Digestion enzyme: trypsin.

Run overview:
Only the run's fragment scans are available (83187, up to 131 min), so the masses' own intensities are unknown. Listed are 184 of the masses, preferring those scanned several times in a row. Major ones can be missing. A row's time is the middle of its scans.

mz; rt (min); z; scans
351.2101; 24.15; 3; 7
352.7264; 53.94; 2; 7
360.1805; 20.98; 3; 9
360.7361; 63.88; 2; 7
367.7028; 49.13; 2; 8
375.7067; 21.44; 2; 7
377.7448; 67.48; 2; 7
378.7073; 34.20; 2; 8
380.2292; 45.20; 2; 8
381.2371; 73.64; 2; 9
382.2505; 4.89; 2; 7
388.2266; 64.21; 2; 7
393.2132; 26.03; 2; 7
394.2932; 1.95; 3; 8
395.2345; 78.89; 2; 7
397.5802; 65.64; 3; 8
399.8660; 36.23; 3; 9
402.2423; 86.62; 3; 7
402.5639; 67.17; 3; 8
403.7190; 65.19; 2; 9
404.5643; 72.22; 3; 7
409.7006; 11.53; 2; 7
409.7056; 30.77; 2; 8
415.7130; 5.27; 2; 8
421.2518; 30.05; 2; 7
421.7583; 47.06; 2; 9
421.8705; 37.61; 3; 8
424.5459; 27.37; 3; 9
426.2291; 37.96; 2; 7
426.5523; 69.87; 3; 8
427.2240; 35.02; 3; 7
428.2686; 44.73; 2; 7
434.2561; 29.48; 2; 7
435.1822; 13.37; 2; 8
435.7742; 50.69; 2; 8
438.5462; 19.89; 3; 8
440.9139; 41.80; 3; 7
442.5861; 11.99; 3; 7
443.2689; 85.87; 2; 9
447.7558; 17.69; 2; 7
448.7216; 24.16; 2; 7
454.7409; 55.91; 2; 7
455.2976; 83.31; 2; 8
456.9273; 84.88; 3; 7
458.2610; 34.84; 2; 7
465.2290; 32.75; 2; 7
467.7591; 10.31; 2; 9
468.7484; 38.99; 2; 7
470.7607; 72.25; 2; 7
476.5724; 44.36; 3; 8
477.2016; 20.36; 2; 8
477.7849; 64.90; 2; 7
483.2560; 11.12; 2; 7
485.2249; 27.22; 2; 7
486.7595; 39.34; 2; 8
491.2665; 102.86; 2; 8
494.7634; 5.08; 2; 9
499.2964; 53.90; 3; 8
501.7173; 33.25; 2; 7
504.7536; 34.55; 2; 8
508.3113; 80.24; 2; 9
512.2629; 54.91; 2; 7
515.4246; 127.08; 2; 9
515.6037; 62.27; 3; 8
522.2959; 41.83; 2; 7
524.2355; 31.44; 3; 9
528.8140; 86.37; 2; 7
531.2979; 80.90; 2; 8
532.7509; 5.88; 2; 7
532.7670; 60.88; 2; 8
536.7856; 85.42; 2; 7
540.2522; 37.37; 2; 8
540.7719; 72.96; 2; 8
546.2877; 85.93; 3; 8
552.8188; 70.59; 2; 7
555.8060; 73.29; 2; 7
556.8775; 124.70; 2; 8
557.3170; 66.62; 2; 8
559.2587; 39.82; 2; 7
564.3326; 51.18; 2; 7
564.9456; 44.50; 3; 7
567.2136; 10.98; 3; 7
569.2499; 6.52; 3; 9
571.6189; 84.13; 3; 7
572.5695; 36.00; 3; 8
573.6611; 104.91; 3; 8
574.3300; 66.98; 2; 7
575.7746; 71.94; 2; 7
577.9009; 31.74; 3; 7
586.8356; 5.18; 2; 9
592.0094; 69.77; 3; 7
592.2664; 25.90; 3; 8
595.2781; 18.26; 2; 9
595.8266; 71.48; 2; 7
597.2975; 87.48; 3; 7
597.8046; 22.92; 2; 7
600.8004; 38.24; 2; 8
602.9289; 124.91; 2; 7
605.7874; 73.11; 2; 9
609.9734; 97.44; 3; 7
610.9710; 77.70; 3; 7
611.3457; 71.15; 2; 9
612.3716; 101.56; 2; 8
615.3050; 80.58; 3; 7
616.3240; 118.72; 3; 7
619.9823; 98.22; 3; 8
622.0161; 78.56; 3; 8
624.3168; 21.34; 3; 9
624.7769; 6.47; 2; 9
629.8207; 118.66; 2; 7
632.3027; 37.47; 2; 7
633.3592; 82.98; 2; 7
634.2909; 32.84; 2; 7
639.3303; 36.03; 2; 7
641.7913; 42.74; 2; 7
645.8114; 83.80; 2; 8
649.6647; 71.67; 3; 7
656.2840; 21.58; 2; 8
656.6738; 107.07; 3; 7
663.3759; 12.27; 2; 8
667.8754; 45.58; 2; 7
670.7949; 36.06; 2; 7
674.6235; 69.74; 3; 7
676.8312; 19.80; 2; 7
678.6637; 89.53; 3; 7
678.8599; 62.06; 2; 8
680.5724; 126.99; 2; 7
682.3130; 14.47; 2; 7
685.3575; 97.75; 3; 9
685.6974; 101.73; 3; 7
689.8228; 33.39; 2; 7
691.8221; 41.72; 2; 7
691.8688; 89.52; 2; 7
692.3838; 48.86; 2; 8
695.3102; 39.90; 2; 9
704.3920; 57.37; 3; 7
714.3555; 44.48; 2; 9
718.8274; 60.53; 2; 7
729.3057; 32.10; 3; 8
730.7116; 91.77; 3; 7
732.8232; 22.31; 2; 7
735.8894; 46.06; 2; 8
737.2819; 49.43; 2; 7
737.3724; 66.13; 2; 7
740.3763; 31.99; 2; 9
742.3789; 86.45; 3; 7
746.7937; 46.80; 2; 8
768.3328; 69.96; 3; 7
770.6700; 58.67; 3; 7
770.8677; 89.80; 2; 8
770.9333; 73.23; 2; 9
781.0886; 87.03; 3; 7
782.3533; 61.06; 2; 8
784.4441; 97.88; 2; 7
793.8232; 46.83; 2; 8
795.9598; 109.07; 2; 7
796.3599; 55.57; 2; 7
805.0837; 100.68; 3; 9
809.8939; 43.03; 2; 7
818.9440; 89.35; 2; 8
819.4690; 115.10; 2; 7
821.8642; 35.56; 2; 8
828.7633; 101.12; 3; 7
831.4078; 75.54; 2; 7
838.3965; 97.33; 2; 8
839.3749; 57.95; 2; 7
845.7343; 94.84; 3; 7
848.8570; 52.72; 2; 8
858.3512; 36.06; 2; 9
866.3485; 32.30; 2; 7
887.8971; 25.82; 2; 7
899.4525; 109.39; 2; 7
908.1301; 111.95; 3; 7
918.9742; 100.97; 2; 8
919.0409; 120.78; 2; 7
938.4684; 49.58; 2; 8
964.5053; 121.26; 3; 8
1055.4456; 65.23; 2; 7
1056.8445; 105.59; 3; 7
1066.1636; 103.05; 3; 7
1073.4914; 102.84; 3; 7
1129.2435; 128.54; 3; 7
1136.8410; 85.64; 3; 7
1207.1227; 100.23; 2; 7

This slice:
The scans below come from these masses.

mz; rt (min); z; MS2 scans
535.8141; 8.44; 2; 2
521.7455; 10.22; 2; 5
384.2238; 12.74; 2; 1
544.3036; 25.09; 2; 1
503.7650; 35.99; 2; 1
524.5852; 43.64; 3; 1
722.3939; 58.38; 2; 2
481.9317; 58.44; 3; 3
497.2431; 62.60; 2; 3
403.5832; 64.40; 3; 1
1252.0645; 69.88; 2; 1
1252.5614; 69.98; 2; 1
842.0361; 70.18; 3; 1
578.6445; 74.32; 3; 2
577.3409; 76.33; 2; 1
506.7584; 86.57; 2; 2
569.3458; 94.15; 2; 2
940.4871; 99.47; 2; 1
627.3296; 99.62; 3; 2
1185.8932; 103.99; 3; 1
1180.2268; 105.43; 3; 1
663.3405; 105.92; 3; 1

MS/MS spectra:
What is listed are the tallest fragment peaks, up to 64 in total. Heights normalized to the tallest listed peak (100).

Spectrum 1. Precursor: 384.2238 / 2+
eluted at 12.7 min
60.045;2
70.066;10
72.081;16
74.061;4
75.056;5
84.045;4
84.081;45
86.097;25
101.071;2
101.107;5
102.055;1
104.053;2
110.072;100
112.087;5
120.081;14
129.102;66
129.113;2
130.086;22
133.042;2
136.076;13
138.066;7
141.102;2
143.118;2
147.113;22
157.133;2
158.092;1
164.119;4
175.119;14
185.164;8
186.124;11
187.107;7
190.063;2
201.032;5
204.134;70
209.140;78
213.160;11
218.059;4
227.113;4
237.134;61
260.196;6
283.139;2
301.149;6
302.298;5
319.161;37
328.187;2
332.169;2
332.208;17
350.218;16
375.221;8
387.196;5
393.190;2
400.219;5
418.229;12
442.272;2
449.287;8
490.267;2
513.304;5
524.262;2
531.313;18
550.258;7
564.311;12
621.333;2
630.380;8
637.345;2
Fragment ions:
72.081 imm V
84.045 imm E-H2O
84.081 imm K-NH3
86.097 imm L/I
101.107 imm K
102.055 imm E
110.072 imm H
129.102 y(1)-H2O+
130.086 y(1)-NH3+
147.113 y(1)+
185.164 VI-CO internal
209.140 a(2)+
213.160 VI internal
237.134 b(2)+
332.208 b(3)-H2O+
350.218 b(3)+
375.221 p-H2O++
400.219 y(4)-H2O+
418.229 y(4)+
513.304 y(5)-H2O+
531.313 y(5)+
621.333 b(6)+
630.380 y(6)+
Candidate peptides:
* HVIEAAK [90%]

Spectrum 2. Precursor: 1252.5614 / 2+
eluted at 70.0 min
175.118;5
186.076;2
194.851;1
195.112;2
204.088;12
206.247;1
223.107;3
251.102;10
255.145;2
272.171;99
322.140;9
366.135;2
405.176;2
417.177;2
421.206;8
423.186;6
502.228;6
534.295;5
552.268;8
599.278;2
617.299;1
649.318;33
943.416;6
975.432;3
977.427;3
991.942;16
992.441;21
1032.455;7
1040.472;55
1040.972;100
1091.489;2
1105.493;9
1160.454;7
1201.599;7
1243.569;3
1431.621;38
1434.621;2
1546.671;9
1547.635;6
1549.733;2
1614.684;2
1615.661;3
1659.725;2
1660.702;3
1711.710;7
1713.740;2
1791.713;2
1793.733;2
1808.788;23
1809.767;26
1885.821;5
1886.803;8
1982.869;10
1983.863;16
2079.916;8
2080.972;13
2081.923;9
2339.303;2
Fragment ions:
175.118 y(1)+
195.112 PP internal
223.107 a(2)+
251.102 b(2)+
255.145 y(2)-NH3+
272.171 y(2)+
322.140 b(3)+
405.176 b(4)-H2O+
421.206 PPPE internal
423.186 b(4)+
502.228 b(5)-H2O+
552.268 PPEID internal
599.278 b(6)-H2O+
617.299 b(6)+
649.318 PPPEID internal
943.416 y(16)++
977.427 y(8)+
991.942 y(17)++
992.441 y(17)++ M+1
1040.472 y(18)++
1040.972 y(18)++ M+1
1105.493 y(9)+
1431.621 y(12)+
1659.725 y(14)+
1885.821 y(16)+
1982.869 y(17)+
1983.863 b(18)-H2O+
2079.916 y(18)+
Candidate peptides:
* SYATPPPEIDPNDQYAQNNDPR at M+2 [99%]

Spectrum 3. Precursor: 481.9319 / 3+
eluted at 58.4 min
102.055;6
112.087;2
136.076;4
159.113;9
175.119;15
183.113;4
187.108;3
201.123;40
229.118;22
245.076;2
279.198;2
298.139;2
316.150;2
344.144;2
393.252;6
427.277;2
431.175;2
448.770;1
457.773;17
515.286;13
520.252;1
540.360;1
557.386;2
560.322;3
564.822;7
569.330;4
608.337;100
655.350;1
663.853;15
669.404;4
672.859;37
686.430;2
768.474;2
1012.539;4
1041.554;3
Fragment ions:
102.055 imm E
112.087 imm R-NH3
159.113 SV-CO internal
175.119 y(1)+
187.108 SV internal
201.123 a(2)+
229.118 b(2)+
245.076 DE internal
279.198 y(4)++
298.139 b(3)-H2O+
316.150 b(3)+
344.144 VDE internal
393.252 y(6)++
427.277 y(3)-NH3+
431.175 ESVD internal
448.770 y(7)-H2O++
457.773 y(7)++
515.286 y(8)++
540.360 y(4)-NH3+
557.386 y(4)+
564.822 y(9)++
608.337 y(10)++
663.853 y(11)-H2O++
669.404 y(5)-NH3+
672.859 y(11)++
686.430 y(5)+
768.474 y(6)-NH3+
1012.539 y(8)-NH3+
Candidate peptides:
* VESVDEVEIIRR [99%]

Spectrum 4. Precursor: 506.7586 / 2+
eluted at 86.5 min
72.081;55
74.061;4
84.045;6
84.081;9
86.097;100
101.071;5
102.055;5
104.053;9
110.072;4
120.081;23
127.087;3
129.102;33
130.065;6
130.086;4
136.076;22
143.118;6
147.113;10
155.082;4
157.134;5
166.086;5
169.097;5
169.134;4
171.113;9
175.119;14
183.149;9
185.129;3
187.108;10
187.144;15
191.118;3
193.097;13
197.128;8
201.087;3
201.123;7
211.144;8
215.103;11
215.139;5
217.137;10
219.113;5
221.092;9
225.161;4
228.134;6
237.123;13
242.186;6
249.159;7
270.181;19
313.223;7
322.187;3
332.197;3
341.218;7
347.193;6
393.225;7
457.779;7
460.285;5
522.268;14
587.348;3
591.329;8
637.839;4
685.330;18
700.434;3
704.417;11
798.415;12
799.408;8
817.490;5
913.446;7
Fragment ions:
72.081 imm V
84.045 imm E-H2O
86.097 imm L/I
102.055 imm E
120.081 imm F
136.076 imm Y
175.119 y(1)+
187.108 a(2)+
191.118 AF-CO internal
201.087 EA internal
215.103 b(2)+
219.113 AF internal
322.187 y(2)+
393.225 y(3)+
522.268 y(4)+
685.330 y(5)+
798.415 y(6)+
913.446 y(7)+
Candidate peptides:
* VDLYEAFR [99%]

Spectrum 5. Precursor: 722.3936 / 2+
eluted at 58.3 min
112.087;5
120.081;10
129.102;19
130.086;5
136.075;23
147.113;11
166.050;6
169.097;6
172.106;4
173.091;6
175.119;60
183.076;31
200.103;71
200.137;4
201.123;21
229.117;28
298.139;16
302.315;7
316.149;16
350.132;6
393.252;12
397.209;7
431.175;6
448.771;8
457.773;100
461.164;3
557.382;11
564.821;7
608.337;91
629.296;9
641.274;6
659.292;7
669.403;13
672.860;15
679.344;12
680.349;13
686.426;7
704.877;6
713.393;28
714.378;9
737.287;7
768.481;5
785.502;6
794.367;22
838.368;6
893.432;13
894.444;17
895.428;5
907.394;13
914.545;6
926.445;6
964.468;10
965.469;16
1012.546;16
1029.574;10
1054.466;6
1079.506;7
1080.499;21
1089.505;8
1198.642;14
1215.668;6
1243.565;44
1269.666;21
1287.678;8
The same neutral mass as scan 3, in a different charge state and at about the same time. Recurring here: scan 3's y(1)+, y(4)+, y(5)+, y(6)++, y(7)++, y(9)++, y(10)++ and y(11)++.
Fragment ions:
112.087 imm R-NH3
175.119 y(1)+
201.123 a(2)+
229.117 b(2)+
298.139 b(3)-H2O+
316.149 b(3)+
393.252 y(6)++
397.209 b(4)-H2O+
431.175 ESVD internal
448.771 y(7)-H2O++
457.773 y(7)++
557.382 y(4)+
564.821 y(9)++
608.337 y(10)++
641.274 b(6)-H2O+
659.292 b(6)+
669.403 y(5)-NH3+
672.860 y(11)++
686.426 y(5)+
713.393 p-H2O++
768.481 y(6)-NH3+
785.502 y(6)+
914.545 y(7)+
1012.546 y(8)-NH3+
1029.574 y(8)+
1198.642 y(10)-NH3+
1215.668 y(10)+
1269.666 b(11)+
Candidate peptides:
* VESVDEVEIIRR [99%]
Probably co-isolated: AQYDAVDGEQAFK, 2+, precursor 721.33. Ions: y(1)+ 147.113, b(2)+ 200.103, y(6)+ 679.344, y(7)+ 794.367, y(8)+ 893.432, y(9)+ 964.468

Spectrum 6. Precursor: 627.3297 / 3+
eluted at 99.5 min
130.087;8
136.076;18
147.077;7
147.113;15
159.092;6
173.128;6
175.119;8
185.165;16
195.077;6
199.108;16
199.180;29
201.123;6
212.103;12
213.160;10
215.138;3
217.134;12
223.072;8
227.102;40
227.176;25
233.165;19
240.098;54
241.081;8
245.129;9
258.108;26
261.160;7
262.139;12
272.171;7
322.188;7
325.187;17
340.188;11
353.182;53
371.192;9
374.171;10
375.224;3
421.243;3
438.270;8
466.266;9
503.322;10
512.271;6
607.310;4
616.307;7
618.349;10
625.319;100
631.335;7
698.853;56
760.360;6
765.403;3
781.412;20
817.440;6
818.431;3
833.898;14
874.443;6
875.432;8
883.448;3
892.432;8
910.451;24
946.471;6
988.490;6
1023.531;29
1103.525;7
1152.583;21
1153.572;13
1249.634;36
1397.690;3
Fragment ions:
130.087 y(1)-NH3+
136.076 imm Y
147.113 y(1)+
199.108 PE-CO internal
199.180 LI-CO internal
217.134 FP-CO internal
227.102 PE internal
227.176 LI internal
233.165 IF-CO internal
240.098 b(2)-H2O+
241.081 b(2)-NH3+
245.129 FP internal
258.108 b(2)+
261.160 IF internal
262.139 y(2)+
340.188 PEI internal
353.182 b(3)-H2O+
371.192 b(3)+
374.171 FPE internal
375.224 y(3)+
466.266 b(4)-H2O+
503.322 y(4)+
512.271 y(8)++
616.307 y(10)-H2O++
618.349 y(5)+
625.319 y(10)++
698.853 y(11)++
781.412 y(6)+
892.432 y(7)-H2O+
910.451 y(7)+
1023.531 y(8)+
1152.583 y(9)+
1249.634 y(10)+
Candidate peptides:
* EQLIFPEIEYDKIDK [99%]

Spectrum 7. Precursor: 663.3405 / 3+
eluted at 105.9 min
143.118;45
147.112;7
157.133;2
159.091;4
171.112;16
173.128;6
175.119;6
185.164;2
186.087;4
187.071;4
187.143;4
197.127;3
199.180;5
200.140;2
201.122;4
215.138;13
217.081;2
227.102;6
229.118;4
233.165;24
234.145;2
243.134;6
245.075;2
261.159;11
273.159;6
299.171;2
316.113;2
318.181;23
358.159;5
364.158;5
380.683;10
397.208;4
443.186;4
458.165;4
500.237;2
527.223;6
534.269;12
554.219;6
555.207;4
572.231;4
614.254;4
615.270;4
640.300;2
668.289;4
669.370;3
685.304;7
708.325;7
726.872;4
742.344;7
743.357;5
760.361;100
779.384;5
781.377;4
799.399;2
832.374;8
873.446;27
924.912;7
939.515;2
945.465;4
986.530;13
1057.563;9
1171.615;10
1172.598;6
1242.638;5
Fragment ions:
143.118 a(2)+
147.112 y(1)+
171.112 b(2)+
186.087 AN internal
187.071 DA internal
215.138 LE-CO internal
217.081 ED-CO internal
227.102 PE internal
233.165 IF-CO internal
234.145 y(2)+
243.134 LE internal
245.075 ED internal
261.159 IF internal
299.171 NAL internal
316.113 EDA internal
318.181 b(3)+
358.159 LED internal
364.158 PEH internal
380.683 y(6)++
397.208 y(3)+
527.223 PEHY internal
534.269 y(4)+
614.254 PEHYS internal
742.344 y(6)-H2O+
760.361 y(6)+
779.384 y(14)++
799.399 b(8)-H2O+
873.446 y(7)+
986.530 y(8)+
1057.563 y(9)+
1171.615 y(10)+
1242.638 y(11)+
Candidate peptides:
* GIFLEDAANALIPEHYSK [99%]

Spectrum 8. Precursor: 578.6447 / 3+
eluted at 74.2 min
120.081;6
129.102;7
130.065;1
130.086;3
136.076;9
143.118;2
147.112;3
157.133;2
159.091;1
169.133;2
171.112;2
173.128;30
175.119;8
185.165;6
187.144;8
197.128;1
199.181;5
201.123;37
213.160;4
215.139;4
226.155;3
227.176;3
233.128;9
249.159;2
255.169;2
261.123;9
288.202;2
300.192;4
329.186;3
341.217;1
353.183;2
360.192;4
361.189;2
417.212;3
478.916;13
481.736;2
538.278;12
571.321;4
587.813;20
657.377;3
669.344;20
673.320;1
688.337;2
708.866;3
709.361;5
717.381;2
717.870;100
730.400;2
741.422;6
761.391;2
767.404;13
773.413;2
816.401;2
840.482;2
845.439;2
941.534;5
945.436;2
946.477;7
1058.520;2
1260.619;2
Fragment ions:
136.076 imm Y
169.133 VP-CO internal
173.128 a(2)+
175.119 y(1)+
185.165 LV-CO internal
197.128 VP internal
201.123 b(2)+
213.160 LV internal
233.128 PY-CO internal
261.123 PY internal
300.192 b(3)+
353.183 y(6)++
360.192 VPY internal
417.212 y(7)++
478.916 y(12)+++
481.736 y(8)++
538.278 y(9)++
587.813 y(10)++
669.344 y(11)++
688.337 y(6)-NH3+
708.866 y(12)-H2O++
709.361 y(12)-NH3++
717.870 y(12)++
767.404 y(13)++
816.401 y(7)-NH3+
945.436 y(8)-NH3+
1058.520 y(9)-NH3+
Candidate peptides:
* SLVPYVIEQTSRGER [99%]

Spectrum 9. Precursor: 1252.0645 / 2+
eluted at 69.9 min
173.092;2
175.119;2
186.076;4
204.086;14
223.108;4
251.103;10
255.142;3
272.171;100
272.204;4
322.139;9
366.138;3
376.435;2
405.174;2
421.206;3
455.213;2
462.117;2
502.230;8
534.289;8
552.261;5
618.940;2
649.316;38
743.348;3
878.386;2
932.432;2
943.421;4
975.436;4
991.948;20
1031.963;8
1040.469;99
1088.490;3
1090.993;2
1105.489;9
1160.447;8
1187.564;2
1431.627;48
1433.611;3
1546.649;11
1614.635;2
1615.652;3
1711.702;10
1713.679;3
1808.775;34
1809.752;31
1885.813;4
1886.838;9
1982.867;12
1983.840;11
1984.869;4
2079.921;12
Fragment ions:
173.092 AT internal
175.119 y(1)+
223.108 a(2)+
251.103 b(2)+
255.142 y(2)-NH3+
272.171 y(2)+
322.139 b(3)+
405.174 b(4)-H2O+
421.206 PPPE internal
455.213 PEID internal
502.230 b(5)-H2O+
534.289 PPPEI internal
552.261 PPEID internal
649.316 PPPEID internal
743.348 y(6)+
943.421 y(16)++
991.948 y(17)++
1031.963 y(18)-NH3++
1040.469 y(18)++
1088.490 y(9)-NH3+
1090.993 y(19)++
1105.489 y(9)+
1431.627 y(12)+
1546.649 y(13)+
1885.813 y(16)+
1982.867 y(17)+
1983.840 b(18)-H2O+
1984.869 b(18)-NH3+
2079.921 y(18)+
Candidate peptides:
* SYATPPPEIDPNDQYAQNNDPR at M+1 [99%]

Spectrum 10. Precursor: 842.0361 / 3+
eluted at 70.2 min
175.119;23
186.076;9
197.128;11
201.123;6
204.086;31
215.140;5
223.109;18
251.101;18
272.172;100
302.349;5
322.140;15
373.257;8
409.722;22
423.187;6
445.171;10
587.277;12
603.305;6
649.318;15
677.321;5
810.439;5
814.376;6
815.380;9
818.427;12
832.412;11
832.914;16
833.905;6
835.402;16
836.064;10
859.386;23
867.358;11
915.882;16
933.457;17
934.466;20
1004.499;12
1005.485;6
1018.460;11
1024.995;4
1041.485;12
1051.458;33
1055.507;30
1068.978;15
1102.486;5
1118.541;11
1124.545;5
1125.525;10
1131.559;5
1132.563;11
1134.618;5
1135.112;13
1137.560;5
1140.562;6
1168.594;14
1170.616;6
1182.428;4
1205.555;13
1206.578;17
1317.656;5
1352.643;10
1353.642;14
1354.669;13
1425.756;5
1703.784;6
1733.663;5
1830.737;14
Fragment ions:
175.119 y(1)+
223.109 a(2)+
251.101 b(2)+
272.172 y(2)+
322.140 b(3)+
423.187 b(4)+
814.376 y(7)+
1051.458 y(18)++
Candidate peptides:
* SYATPPPEIDPNDQYAQNNDPR + a sodium ion in place of a proton (+21.982 Da) (site open) [40%]

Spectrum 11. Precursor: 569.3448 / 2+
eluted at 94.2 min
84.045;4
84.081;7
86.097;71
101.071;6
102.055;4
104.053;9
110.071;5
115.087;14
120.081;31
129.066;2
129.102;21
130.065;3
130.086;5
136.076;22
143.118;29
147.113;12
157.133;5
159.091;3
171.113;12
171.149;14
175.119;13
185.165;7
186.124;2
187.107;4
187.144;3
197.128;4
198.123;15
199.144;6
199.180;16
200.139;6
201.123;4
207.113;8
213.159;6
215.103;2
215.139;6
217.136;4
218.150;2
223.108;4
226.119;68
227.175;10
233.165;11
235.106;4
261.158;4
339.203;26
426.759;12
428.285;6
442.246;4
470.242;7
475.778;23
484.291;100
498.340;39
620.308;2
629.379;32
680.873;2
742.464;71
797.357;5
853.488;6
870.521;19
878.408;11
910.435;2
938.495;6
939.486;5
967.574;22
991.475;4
Fragment ions:
84.045 imm Q-NH3
86.097 imm L/I
101.071 imm Q
104.053 imm M
143.118 a(2)+
171.113 b(2)+
175.119 y(1)+
197.128 VP internal
198.123 PQ-CO internal
199.180 II-CO internal
226.119 PQ internal
227.175 II internal
339.203 PQL internal
470.242 PQLM internal
475.778 y(8)-NH3++
484.291 y(8)++
498.340 y(4)+
629.379 y(5)+
742.464 y(6)+
853.488 y(7)-NH3+
870.521 y(7)+
967.574 y(8)+
Candidate peptides:
* AVPQLMPIIR [99%]

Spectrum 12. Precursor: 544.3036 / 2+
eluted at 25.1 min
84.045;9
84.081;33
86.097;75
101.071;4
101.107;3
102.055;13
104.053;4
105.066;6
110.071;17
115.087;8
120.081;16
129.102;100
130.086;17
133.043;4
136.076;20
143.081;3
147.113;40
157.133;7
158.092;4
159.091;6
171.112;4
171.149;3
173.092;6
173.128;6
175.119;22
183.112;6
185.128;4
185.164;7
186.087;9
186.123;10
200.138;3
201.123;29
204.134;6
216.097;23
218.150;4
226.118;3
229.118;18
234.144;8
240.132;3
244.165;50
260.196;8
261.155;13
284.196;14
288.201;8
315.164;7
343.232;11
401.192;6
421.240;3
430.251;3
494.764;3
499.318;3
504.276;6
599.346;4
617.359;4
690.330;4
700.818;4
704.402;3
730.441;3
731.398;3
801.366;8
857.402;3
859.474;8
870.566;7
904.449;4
Fragment ions:
84.045 imm E-H2O
84.081 imm K-NH3
86.097 imm L/I
101.107 imm K
102.055 imm E
129.102 y(1)-H2O+
130.086 y(1)-NH3+
147.113 y(1)+
201.123 a(2)+
229.118 b(2)+
261.155 y(2)+
421.240 y(7)-H2O++
430.251 y(7)++
494.764 y(8)++
504.276 y(4)+
599.346 y(5)-H2O+
617.359 y(5)+
730.441 y(6)+
Candidate peptides:
* VEELLKDNK [95%]

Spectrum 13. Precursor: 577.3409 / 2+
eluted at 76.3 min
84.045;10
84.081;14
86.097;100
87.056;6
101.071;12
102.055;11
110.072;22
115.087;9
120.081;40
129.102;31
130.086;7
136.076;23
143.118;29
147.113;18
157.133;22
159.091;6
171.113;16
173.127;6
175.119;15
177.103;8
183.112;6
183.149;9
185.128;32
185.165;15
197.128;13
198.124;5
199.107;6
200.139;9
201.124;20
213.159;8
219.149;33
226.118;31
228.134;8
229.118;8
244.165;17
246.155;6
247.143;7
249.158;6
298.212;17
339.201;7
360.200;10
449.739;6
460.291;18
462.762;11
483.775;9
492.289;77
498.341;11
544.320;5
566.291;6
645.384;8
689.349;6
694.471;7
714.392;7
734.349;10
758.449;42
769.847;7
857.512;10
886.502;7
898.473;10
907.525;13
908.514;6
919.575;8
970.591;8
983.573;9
Against scan 11, this peptide measures about 15.99 Da heavier. Recurring here: scan 11's b(2)+, y(1)+ and y(4)+. Shifted by that mass, divided by the ion's charge: scan 11's y(5)+ to 645.384, y(6)+ to 758.449, y(8)+ to 983.573, y(8)++ to 492.289.
Fragment ions:
84.045 imm Q-NH3
86.097 imm L/I
101.071 imm Q
143.118 a(2)+
171.113 b(2)+
175.119 y(1)+
339.201 PQL internal
460.291 y(8)-CH4SO++
483.775 y(8)-NH3++
492.289 y(8)++
498.341 y(4)+
645.384 y(5)+
758.449 y(6)+
919.575 y(8)-CH4SO+
983.573 y(8)+
Candidate peptides:
* AVPQLM[Oxidation]PIIR [99%]

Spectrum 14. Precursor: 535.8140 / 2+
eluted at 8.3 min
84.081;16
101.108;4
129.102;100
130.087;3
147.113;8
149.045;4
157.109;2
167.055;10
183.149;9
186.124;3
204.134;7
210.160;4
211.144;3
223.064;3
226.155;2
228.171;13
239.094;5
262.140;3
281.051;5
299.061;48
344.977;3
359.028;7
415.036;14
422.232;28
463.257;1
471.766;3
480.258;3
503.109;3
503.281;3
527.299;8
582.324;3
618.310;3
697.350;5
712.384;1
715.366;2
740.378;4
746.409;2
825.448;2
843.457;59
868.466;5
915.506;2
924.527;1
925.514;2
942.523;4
Fragment ions:
84.081 imm K-NH3
101.108 a(1)+
129.102 y(1)-H2O+
130.087 y(1)-NH3+
147.113 y(1)+
210.160 b(2)-H2O+
211.144 b(2)-NH3+
228.171 b(2)+
262.140 y(2)+
422.232 y(7)++
463.257 y(8)-NH3++
471.766 y(8)++
503.281 y(4)+
527.299 p-NH3++
582.324 PKDQI internal
618.310 y(5)+
697.350 PKDQID internal
746.409 y(6)+
825.448 y(7)-H2O+
843.457 y(7)+
942.523 y(8)+
Candidate peptides:
* KVPKDQIDK [99%]

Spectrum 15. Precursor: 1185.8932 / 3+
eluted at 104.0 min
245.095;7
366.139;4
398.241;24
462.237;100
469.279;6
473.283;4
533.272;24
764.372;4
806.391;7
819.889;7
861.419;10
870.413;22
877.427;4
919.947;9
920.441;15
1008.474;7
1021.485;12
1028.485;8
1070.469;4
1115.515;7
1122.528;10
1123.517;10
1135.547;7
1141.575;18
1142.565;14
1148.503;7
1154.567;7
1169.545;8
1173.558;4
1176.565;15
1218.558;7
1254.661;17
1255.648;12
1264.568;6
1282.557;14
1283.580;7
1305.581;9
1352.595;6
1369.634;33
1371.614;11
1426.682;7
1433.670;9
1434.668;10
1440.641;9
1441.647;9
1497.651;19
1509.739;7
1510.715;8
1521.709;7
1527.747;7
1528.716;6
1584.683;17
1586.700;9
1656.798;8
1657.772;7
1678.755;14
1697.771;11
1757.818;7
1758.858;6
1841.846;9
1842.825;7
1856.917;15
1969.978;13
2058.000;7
Fragment ions:
245.095 PM[Oxidation] internal
398.241 y(4)-CH4SO+
462.237 y(4)+
469.279 y(5)-CH4SO+
533.272 y(5)+
764.372 b(14)++
806.391 y(7)+
819.889 b(15)-H2O++
870.413 b(16)-H2O++
919.947 b(17)-H2O++
920.441 y(8)+
1021.485 y(9)+
1028.485 b(9)+
1122.528 y(10)+
1141.575 b(10)+
1218.558 y(11)-CH4SO+
1254.661 b(11)+
1264.568 y(11)-H2O+
1282.557 y(11)+
1426.682 b(13)+
1440.641 y(13)+
1441.647 y(13)+ M+1
1497.651 y(14)+
1509.739 b(14)-H2O+
1510.715 b(14)-NH3+
1527.747 b(14)+
1584.683 y(15)+
1586.700 b(30)-NH3++
1656.798 b(15)+
1697.771 y(16)+
1757.818 b(16)+
1856.917 b(17)+
1969.978 b(18)+
Candidate peptides:
* TVVFNTNHDILDGTETVISGASC[Carbamidomethyl]TTNC[Carbamidomethyl]LAPM[Oxidation]AK at M+2 [90%]
* TVVFNTNHDILDGTETVISGASC[Carbamidomethyl]TTNC[Carbamidomethyl]LAP[Oxidation]MAK at M+2 [5%]
Positional isomers that this scan does not fully resolve.

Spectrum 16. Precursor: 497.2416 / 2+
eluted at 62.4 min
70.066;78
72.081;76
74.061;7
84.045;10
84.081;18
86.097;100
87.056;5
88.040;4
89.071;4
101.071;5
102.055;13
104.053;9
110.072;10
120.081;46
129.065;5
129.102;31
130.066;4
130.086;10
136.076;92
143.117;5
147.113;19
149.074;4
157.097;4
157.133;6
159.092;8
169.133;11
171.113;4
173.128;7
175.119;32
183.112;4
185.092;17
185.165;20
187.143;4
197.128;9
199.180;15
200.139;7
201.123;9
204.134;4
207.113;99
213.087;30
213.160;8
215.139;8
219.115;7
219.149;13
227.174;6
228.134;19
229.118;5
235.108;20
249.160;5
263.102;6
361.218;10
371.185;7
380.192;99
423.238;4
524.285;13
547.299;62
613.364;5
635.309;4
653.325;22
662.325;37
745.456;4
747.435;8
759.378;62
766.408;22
Fragment ions:
70.066 imm P
72.081 imm V
88.040 imm D
136.076 imm Y
159.092 imm W
175.119 y(1)+
185.092 PD-CO internal
207.113 a(2)+
213.087 PD internal
235.108 b(2)+
361.218 y(3)+
371.185 y(6)-H2O++
380.192 y(6)++
547.299 y(4)+
662.325 y(5)+
759.378 y(6)+
Candidate peptides:
* AYPDWSVR [95%]
Probably co-isolated: AGVLETTFR, 2+, precursor 497.27. Ions: b(2)+ 129.065, b(3)+ 228.134, y(4)+ 524.285, y(5)+ 653.325, y(6)+ 766.408

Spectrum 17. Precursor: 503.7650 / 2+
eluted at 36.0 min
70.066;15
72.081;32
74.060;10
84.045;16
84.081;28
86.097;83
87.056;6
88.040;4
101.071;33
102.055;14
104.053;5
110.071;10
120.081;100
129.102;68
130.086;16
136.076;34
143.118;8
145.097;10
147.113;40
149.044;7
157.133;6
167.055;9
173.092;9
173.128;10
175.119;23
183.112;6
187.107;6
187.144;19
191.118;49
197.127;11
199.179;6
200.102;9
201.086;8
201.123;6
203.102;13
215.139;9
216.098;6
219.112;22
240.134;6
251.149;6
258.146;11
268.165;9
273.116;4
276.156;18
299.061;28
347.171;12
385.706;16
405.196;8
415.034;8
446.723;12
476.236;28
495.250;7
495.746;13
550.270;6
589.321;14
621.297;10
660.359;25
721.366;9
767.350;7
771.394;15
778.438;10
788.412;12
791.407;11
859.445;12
Fragment ions:
84.045 imm E-H2O
84.081 imm K-NH3
86.097 imm L/I
101.071 imm Q
102.055 imm E
120.081 imm F
129.102 y(1)-H2O+
130.086 y(1)-NH3+
147.113 y(1)+
173.092 AE-CO internal
191.118 a(2)+
200.102 AQ internal
201.086 AE internal
219.112 b(2)+
258.146 y(2)-H2O+
276.156 y(2)+
347.171 b(3)+
385.706 y(7)-H2O++
405.196 y(3)+
476.236 y(4)+
495.250 p-NH3++
589.321 y(5)+
660.359 y(6)+
771.394 y(7)-NH3+
788.412 y(7)+
859.445 y(8)+
Candidate peptides:
* FAQALAEEK [99%]

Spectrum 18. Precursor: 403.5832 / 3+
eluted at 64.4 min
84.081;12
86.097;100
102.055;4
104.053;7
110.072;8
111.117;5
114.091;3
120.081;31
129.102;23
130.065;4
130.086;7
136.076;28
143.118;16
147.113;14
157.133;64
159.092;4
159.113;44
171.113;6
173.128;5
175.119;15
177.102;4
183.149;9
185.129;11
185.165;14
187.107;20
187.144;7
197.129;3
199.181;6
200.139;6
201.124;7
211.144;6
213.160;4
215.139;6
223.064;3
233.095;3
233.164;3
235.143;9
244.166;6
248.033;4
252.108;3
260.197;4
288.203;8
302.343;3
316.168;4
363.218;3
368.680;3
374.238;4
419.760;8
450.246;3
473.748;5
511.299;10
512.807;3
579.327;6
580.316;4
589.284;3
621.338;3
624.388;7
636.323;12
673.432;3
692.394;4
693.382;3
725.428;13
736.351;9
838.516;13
Fragment ions:
84.081 imm K-NH3
86.097 imm L/I
110.072 imm H
129.102 y(1)-H2O+
130.086 y(1)-NH3+
147.113 y(1)+
157.133 a(2)+
159.113 SV-CO internal
173.128 IS-CO internal
185.129 b(2)+
185.165 VL-CO internal
187.107 SV internal
187.144 LT-CO internal
197.129 LT-H2O internal
201.124 IS internal
213.160 VL internal
215.139 LT internal
244.166 a(3)+
252.108 HN internal
260.197 y(2)+
363.218 y(6)++
374.238 y(3)+
419.760 y(7)++
511.299 y(4)+
512.807 y(9)++
624.388 y(5)+
725.428 y(6)+
838.516 y(7)+
Candidate peptides:
* AISVLTIHNLK [99%]

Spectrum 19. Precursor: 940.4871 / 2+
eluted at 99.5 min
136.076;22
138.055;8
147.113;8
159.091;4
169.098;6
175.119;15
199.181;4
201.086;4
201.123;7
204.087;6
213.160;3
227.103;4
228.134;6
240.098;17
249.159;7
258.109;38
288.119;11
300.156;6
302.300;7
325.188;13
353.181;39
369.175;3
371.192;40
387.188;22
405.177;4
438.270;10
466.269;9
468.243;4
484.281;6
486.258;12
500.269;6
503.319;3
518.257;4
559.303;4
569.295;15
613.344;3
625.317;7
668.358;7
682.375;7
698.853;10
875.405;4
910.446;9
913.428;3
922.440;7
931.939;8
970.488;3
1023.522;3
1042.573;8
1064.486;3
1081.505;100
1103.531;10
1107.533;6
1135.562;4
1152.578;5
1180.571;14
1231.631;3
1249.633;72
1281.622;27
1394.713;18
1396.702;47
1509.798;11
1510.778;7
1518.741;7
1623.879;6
Same neutral mass as scan 6, in a different charge state and at about the same time. The peaks in common include that scan's b(3)+, y(1)+, y(4)+, y(7)+, y(9)+, y(10)+, y(10)++ and y(11)++.
Fragment ions:
136.076 imm Y
147.113 y(1)+
227.103 PE internal
240.098 b(2)-H2O+
258.109 b(2)+
353.181 b(3)-H2O+
371.192 b(3)+
466.269 b(4)-H2O+
484.281 b(4)+
503.319 y(4)+
625.317 y(10)++
698.853 y(11)++
910.446 y(7)+
1135.562 y(9)-NH3+
1152.578 y(9)+
1231.631 y(10)-H2O+
1249.633 y(10)+
1396.702 y(11)+
1509.798 y(12)+
Candidate peptides:
* EQLIFPEIEYDKIDK [99%]

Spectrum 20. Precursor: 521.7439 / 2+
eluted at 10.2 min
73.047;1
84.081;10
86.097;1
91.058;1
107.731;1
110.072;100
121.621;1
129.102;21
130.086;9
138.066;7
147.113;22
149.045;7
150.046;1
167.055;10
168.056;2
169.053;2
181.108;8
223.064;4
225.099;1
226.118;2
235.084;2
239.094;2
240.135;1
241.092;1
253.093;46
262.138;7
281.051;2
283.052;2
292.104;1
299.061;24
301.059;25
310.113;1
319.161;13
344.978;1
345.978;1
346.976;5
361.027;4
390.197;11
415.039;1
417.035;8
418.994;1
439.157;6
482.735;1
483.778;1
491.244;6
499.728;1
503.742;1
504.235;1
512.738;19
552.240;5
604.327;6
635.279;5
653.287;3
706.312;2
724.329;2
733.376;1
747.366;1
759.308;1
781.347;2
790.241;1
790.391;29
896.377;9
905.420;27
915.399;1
Fragment ions: no assignments
Candidate peptides: unidentified

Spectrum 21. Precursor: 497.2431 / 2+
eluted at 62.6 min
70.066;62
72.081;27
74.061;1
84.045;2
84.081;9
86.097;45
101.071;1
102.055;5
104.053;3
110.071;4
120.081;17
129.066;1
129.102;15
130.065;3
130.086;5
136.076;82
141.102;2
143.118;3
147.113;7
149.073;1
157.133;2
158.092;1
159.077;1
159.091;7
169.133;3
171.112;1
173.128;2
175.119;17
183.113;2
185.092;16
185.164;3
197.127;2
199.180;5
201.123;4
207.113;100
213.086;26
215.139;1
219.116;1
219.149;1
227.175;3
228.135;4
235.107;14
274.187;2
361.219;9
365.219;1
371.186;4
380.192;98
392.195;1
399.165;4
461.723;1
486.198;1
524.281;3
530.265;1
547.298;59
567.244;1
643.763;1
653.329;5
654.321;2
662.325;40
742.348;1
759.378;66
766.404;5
Same precursor as scan 16 and at about the same time. Shared peaks include that scan's b(2)+, y(1)+, y(3)+, y(4)+, y(5)+, y(6)+ and y(6)++.
Fragment ions:
70.066 imm P
72.081 imm V
136.076 imm Y
158.092 y(1)-NH3+
159.091 imm W
175.119 y(1)+
185.092 PD-CO internal
207.113 a(2)+
213.086 PD internal
235.107 b(2)+
274.187 y(2)+
361.219 y(3)+
371.186 y(6)-H2O++
380.192 y(6)++
399.165 PDW internal
461.723 y(7)++
486.198 PDWS internal
547.298 y(4)+
662.325 y(5)+
742.348 y(6)-NH3+
759.378 y(6)+
Candidate peptides:
* AYPDWSVR [99%]
Probably co-isolated: AGVLETTFR, 2+, precursor 497.27. Ions: b(2)+ 129.066, b(3)+ 228.135, y(4)+ 524.281, y(5)+ 653.329, y(6)+ 766.404

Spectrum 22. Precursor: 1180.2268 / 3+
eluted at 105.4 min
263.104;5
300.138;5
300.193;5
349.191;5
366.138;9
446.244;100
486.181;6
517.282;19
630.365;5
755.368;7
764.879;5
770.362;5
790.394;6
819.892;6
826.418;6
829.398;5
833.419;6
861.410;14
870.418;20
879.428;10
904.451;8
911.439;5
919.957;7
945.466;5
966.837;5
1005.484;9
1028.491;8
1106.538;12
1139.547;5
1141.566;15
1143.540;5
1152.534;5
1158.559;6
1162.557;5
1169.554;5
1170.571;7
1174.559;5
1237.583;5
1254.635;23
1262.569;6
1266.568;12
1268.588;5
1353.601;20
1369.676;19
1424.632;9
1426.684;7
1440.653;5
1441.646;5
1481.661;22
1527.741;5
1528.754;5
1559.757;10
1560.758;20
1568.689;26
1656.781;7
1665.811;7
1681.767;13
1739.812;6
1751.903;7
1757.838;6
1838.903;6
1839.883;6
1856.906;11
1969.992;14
Fragment ions:
300.138 APM internal
300.193 b(3)+
349.191 y(3)+
446.244 y(4)+
517.282 y(5)+
630.365 y(6)+
755.368 b(14)-H2O++
790.394 y(7)+
819.892 b(15)-H2O++
870.418 b(16)-H2O++
879.428 b(16)++
904.451 y(8)+
919.957 b(17)-H2O++
1005.484 y(9)+
1028.491 b(9)+
1106.538 y(10)+
1141.566 b(10)+
1254.635 b(11)+
1266.568 y(11)+
1353.601 y(12)+
1369.676 b(12)+
1424.632 y(13)+
1426.684 b(13)+
1481.661 y(14)+
1527.741 b(14)+
1528.754 b(14)+ M+1
1568.689 y(15)+
1656.781 b(15)+
1681.767 y(16)+
1739.812 b(16)-H2O+
1757.838 b(16)+
1838.903 b(17)-H2O+
1839.883 b(17)-NH3+
1856.906 b(17)+
1969.992 b(18)+
Candidate peptides:
* TVVFNTNHDILDGTETVISGASC[Carbamidomethyl]TTNC[Carbamidomethyl]LAPMAK at M+1 [99%]

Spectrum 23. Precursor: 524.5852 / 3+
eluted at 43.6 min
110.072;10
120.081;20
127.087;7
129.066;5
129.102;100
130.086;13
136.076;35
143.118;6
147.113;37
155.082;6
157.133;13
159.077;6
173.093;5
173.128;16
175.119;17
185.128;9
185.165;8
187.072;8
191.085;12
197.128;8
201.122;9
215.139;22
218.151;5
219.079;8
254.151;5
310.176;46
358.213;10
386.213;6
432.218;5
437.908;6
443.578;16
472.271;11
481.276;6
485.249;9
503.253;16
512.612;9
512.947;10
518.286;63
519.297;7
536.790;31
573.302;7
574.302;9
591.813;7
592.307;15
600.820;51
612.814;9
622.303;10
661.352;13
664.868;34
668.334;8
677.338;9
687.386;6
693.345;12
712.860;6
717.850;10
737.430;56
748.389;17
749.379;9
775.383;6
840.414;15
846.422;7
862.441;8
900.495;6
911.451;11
Fragment ions:
110.072 imm H
120.081 imm F
136.076 imm Y
155.082 b(2)-CH4SO+
191.085 a(2)+
219.079 b(2)+
485.249 y(3)+
503.253 p-CH4SO+++
612.814 y(10)++
622.303 y(4)+
668.334 y(11)-H2O++
677.338 y(11)++
693.345 y(5)+
712.860 y(12)++
840.414 y(6)+
911.451 y(7)+
Candidate peptides:
* M[Oxidation]AEANKAFAHYRF [99%]

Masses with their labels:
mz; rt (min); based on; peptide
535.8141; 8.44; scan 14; KVPKDQIDK
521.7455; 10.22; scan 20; unlabelled
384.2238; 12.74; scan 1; HVIEAAK
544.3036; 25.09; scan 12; VEELLKDNK
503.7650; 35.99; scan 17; FAQALAEEK
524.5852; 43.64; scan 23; M[Oxidation]AEANKAFAHYRF
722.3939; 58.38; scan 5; VESVDEVEIIRR
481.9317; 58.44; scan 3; VESVDEVEIIRR
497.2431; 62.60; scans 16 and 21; AYPDWSVR
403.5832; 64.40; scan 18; AISVLTIHNLK
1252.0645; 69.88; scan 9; SYATPPPEIDPNDQYAQNNDPR at M+1
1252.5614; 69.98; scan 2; SYATPPPEIDPNDQYAQNNDPR at M+2
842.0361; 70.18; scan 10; SYATPPPEIDPNDQYAQNNDPR + a sodium ion in place of a proton (+21.982 Da) (site open) (only a guess)
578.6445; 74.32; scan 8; SLVPYVIEQTSRGER
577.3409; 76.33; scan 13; AVPQLM[Oxidation]PIIR
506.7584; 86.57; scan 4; VDLYEAFR
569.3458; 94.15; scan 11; AVPQLMPIIR
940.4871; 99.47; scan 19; EQLIFPEIEYDKIDK
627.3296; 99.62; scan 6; EQLIFPEIEYDKIDK
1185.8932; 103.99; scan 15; TVVFNTNHDILDGTETVISGASC[Carbamidomethyl]TTNC[Carbamidomethyl]LAPM[Oxidation]AK at M+2 (site uncertain)
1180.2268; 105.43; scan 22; TVVFNTNHDILDGTETVISGASC[Carbamidomethyl]TTNC[Carbamidomethyl]LAPMAK at M+1
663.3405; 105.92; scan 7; GIFLEDAANALIPEHYSK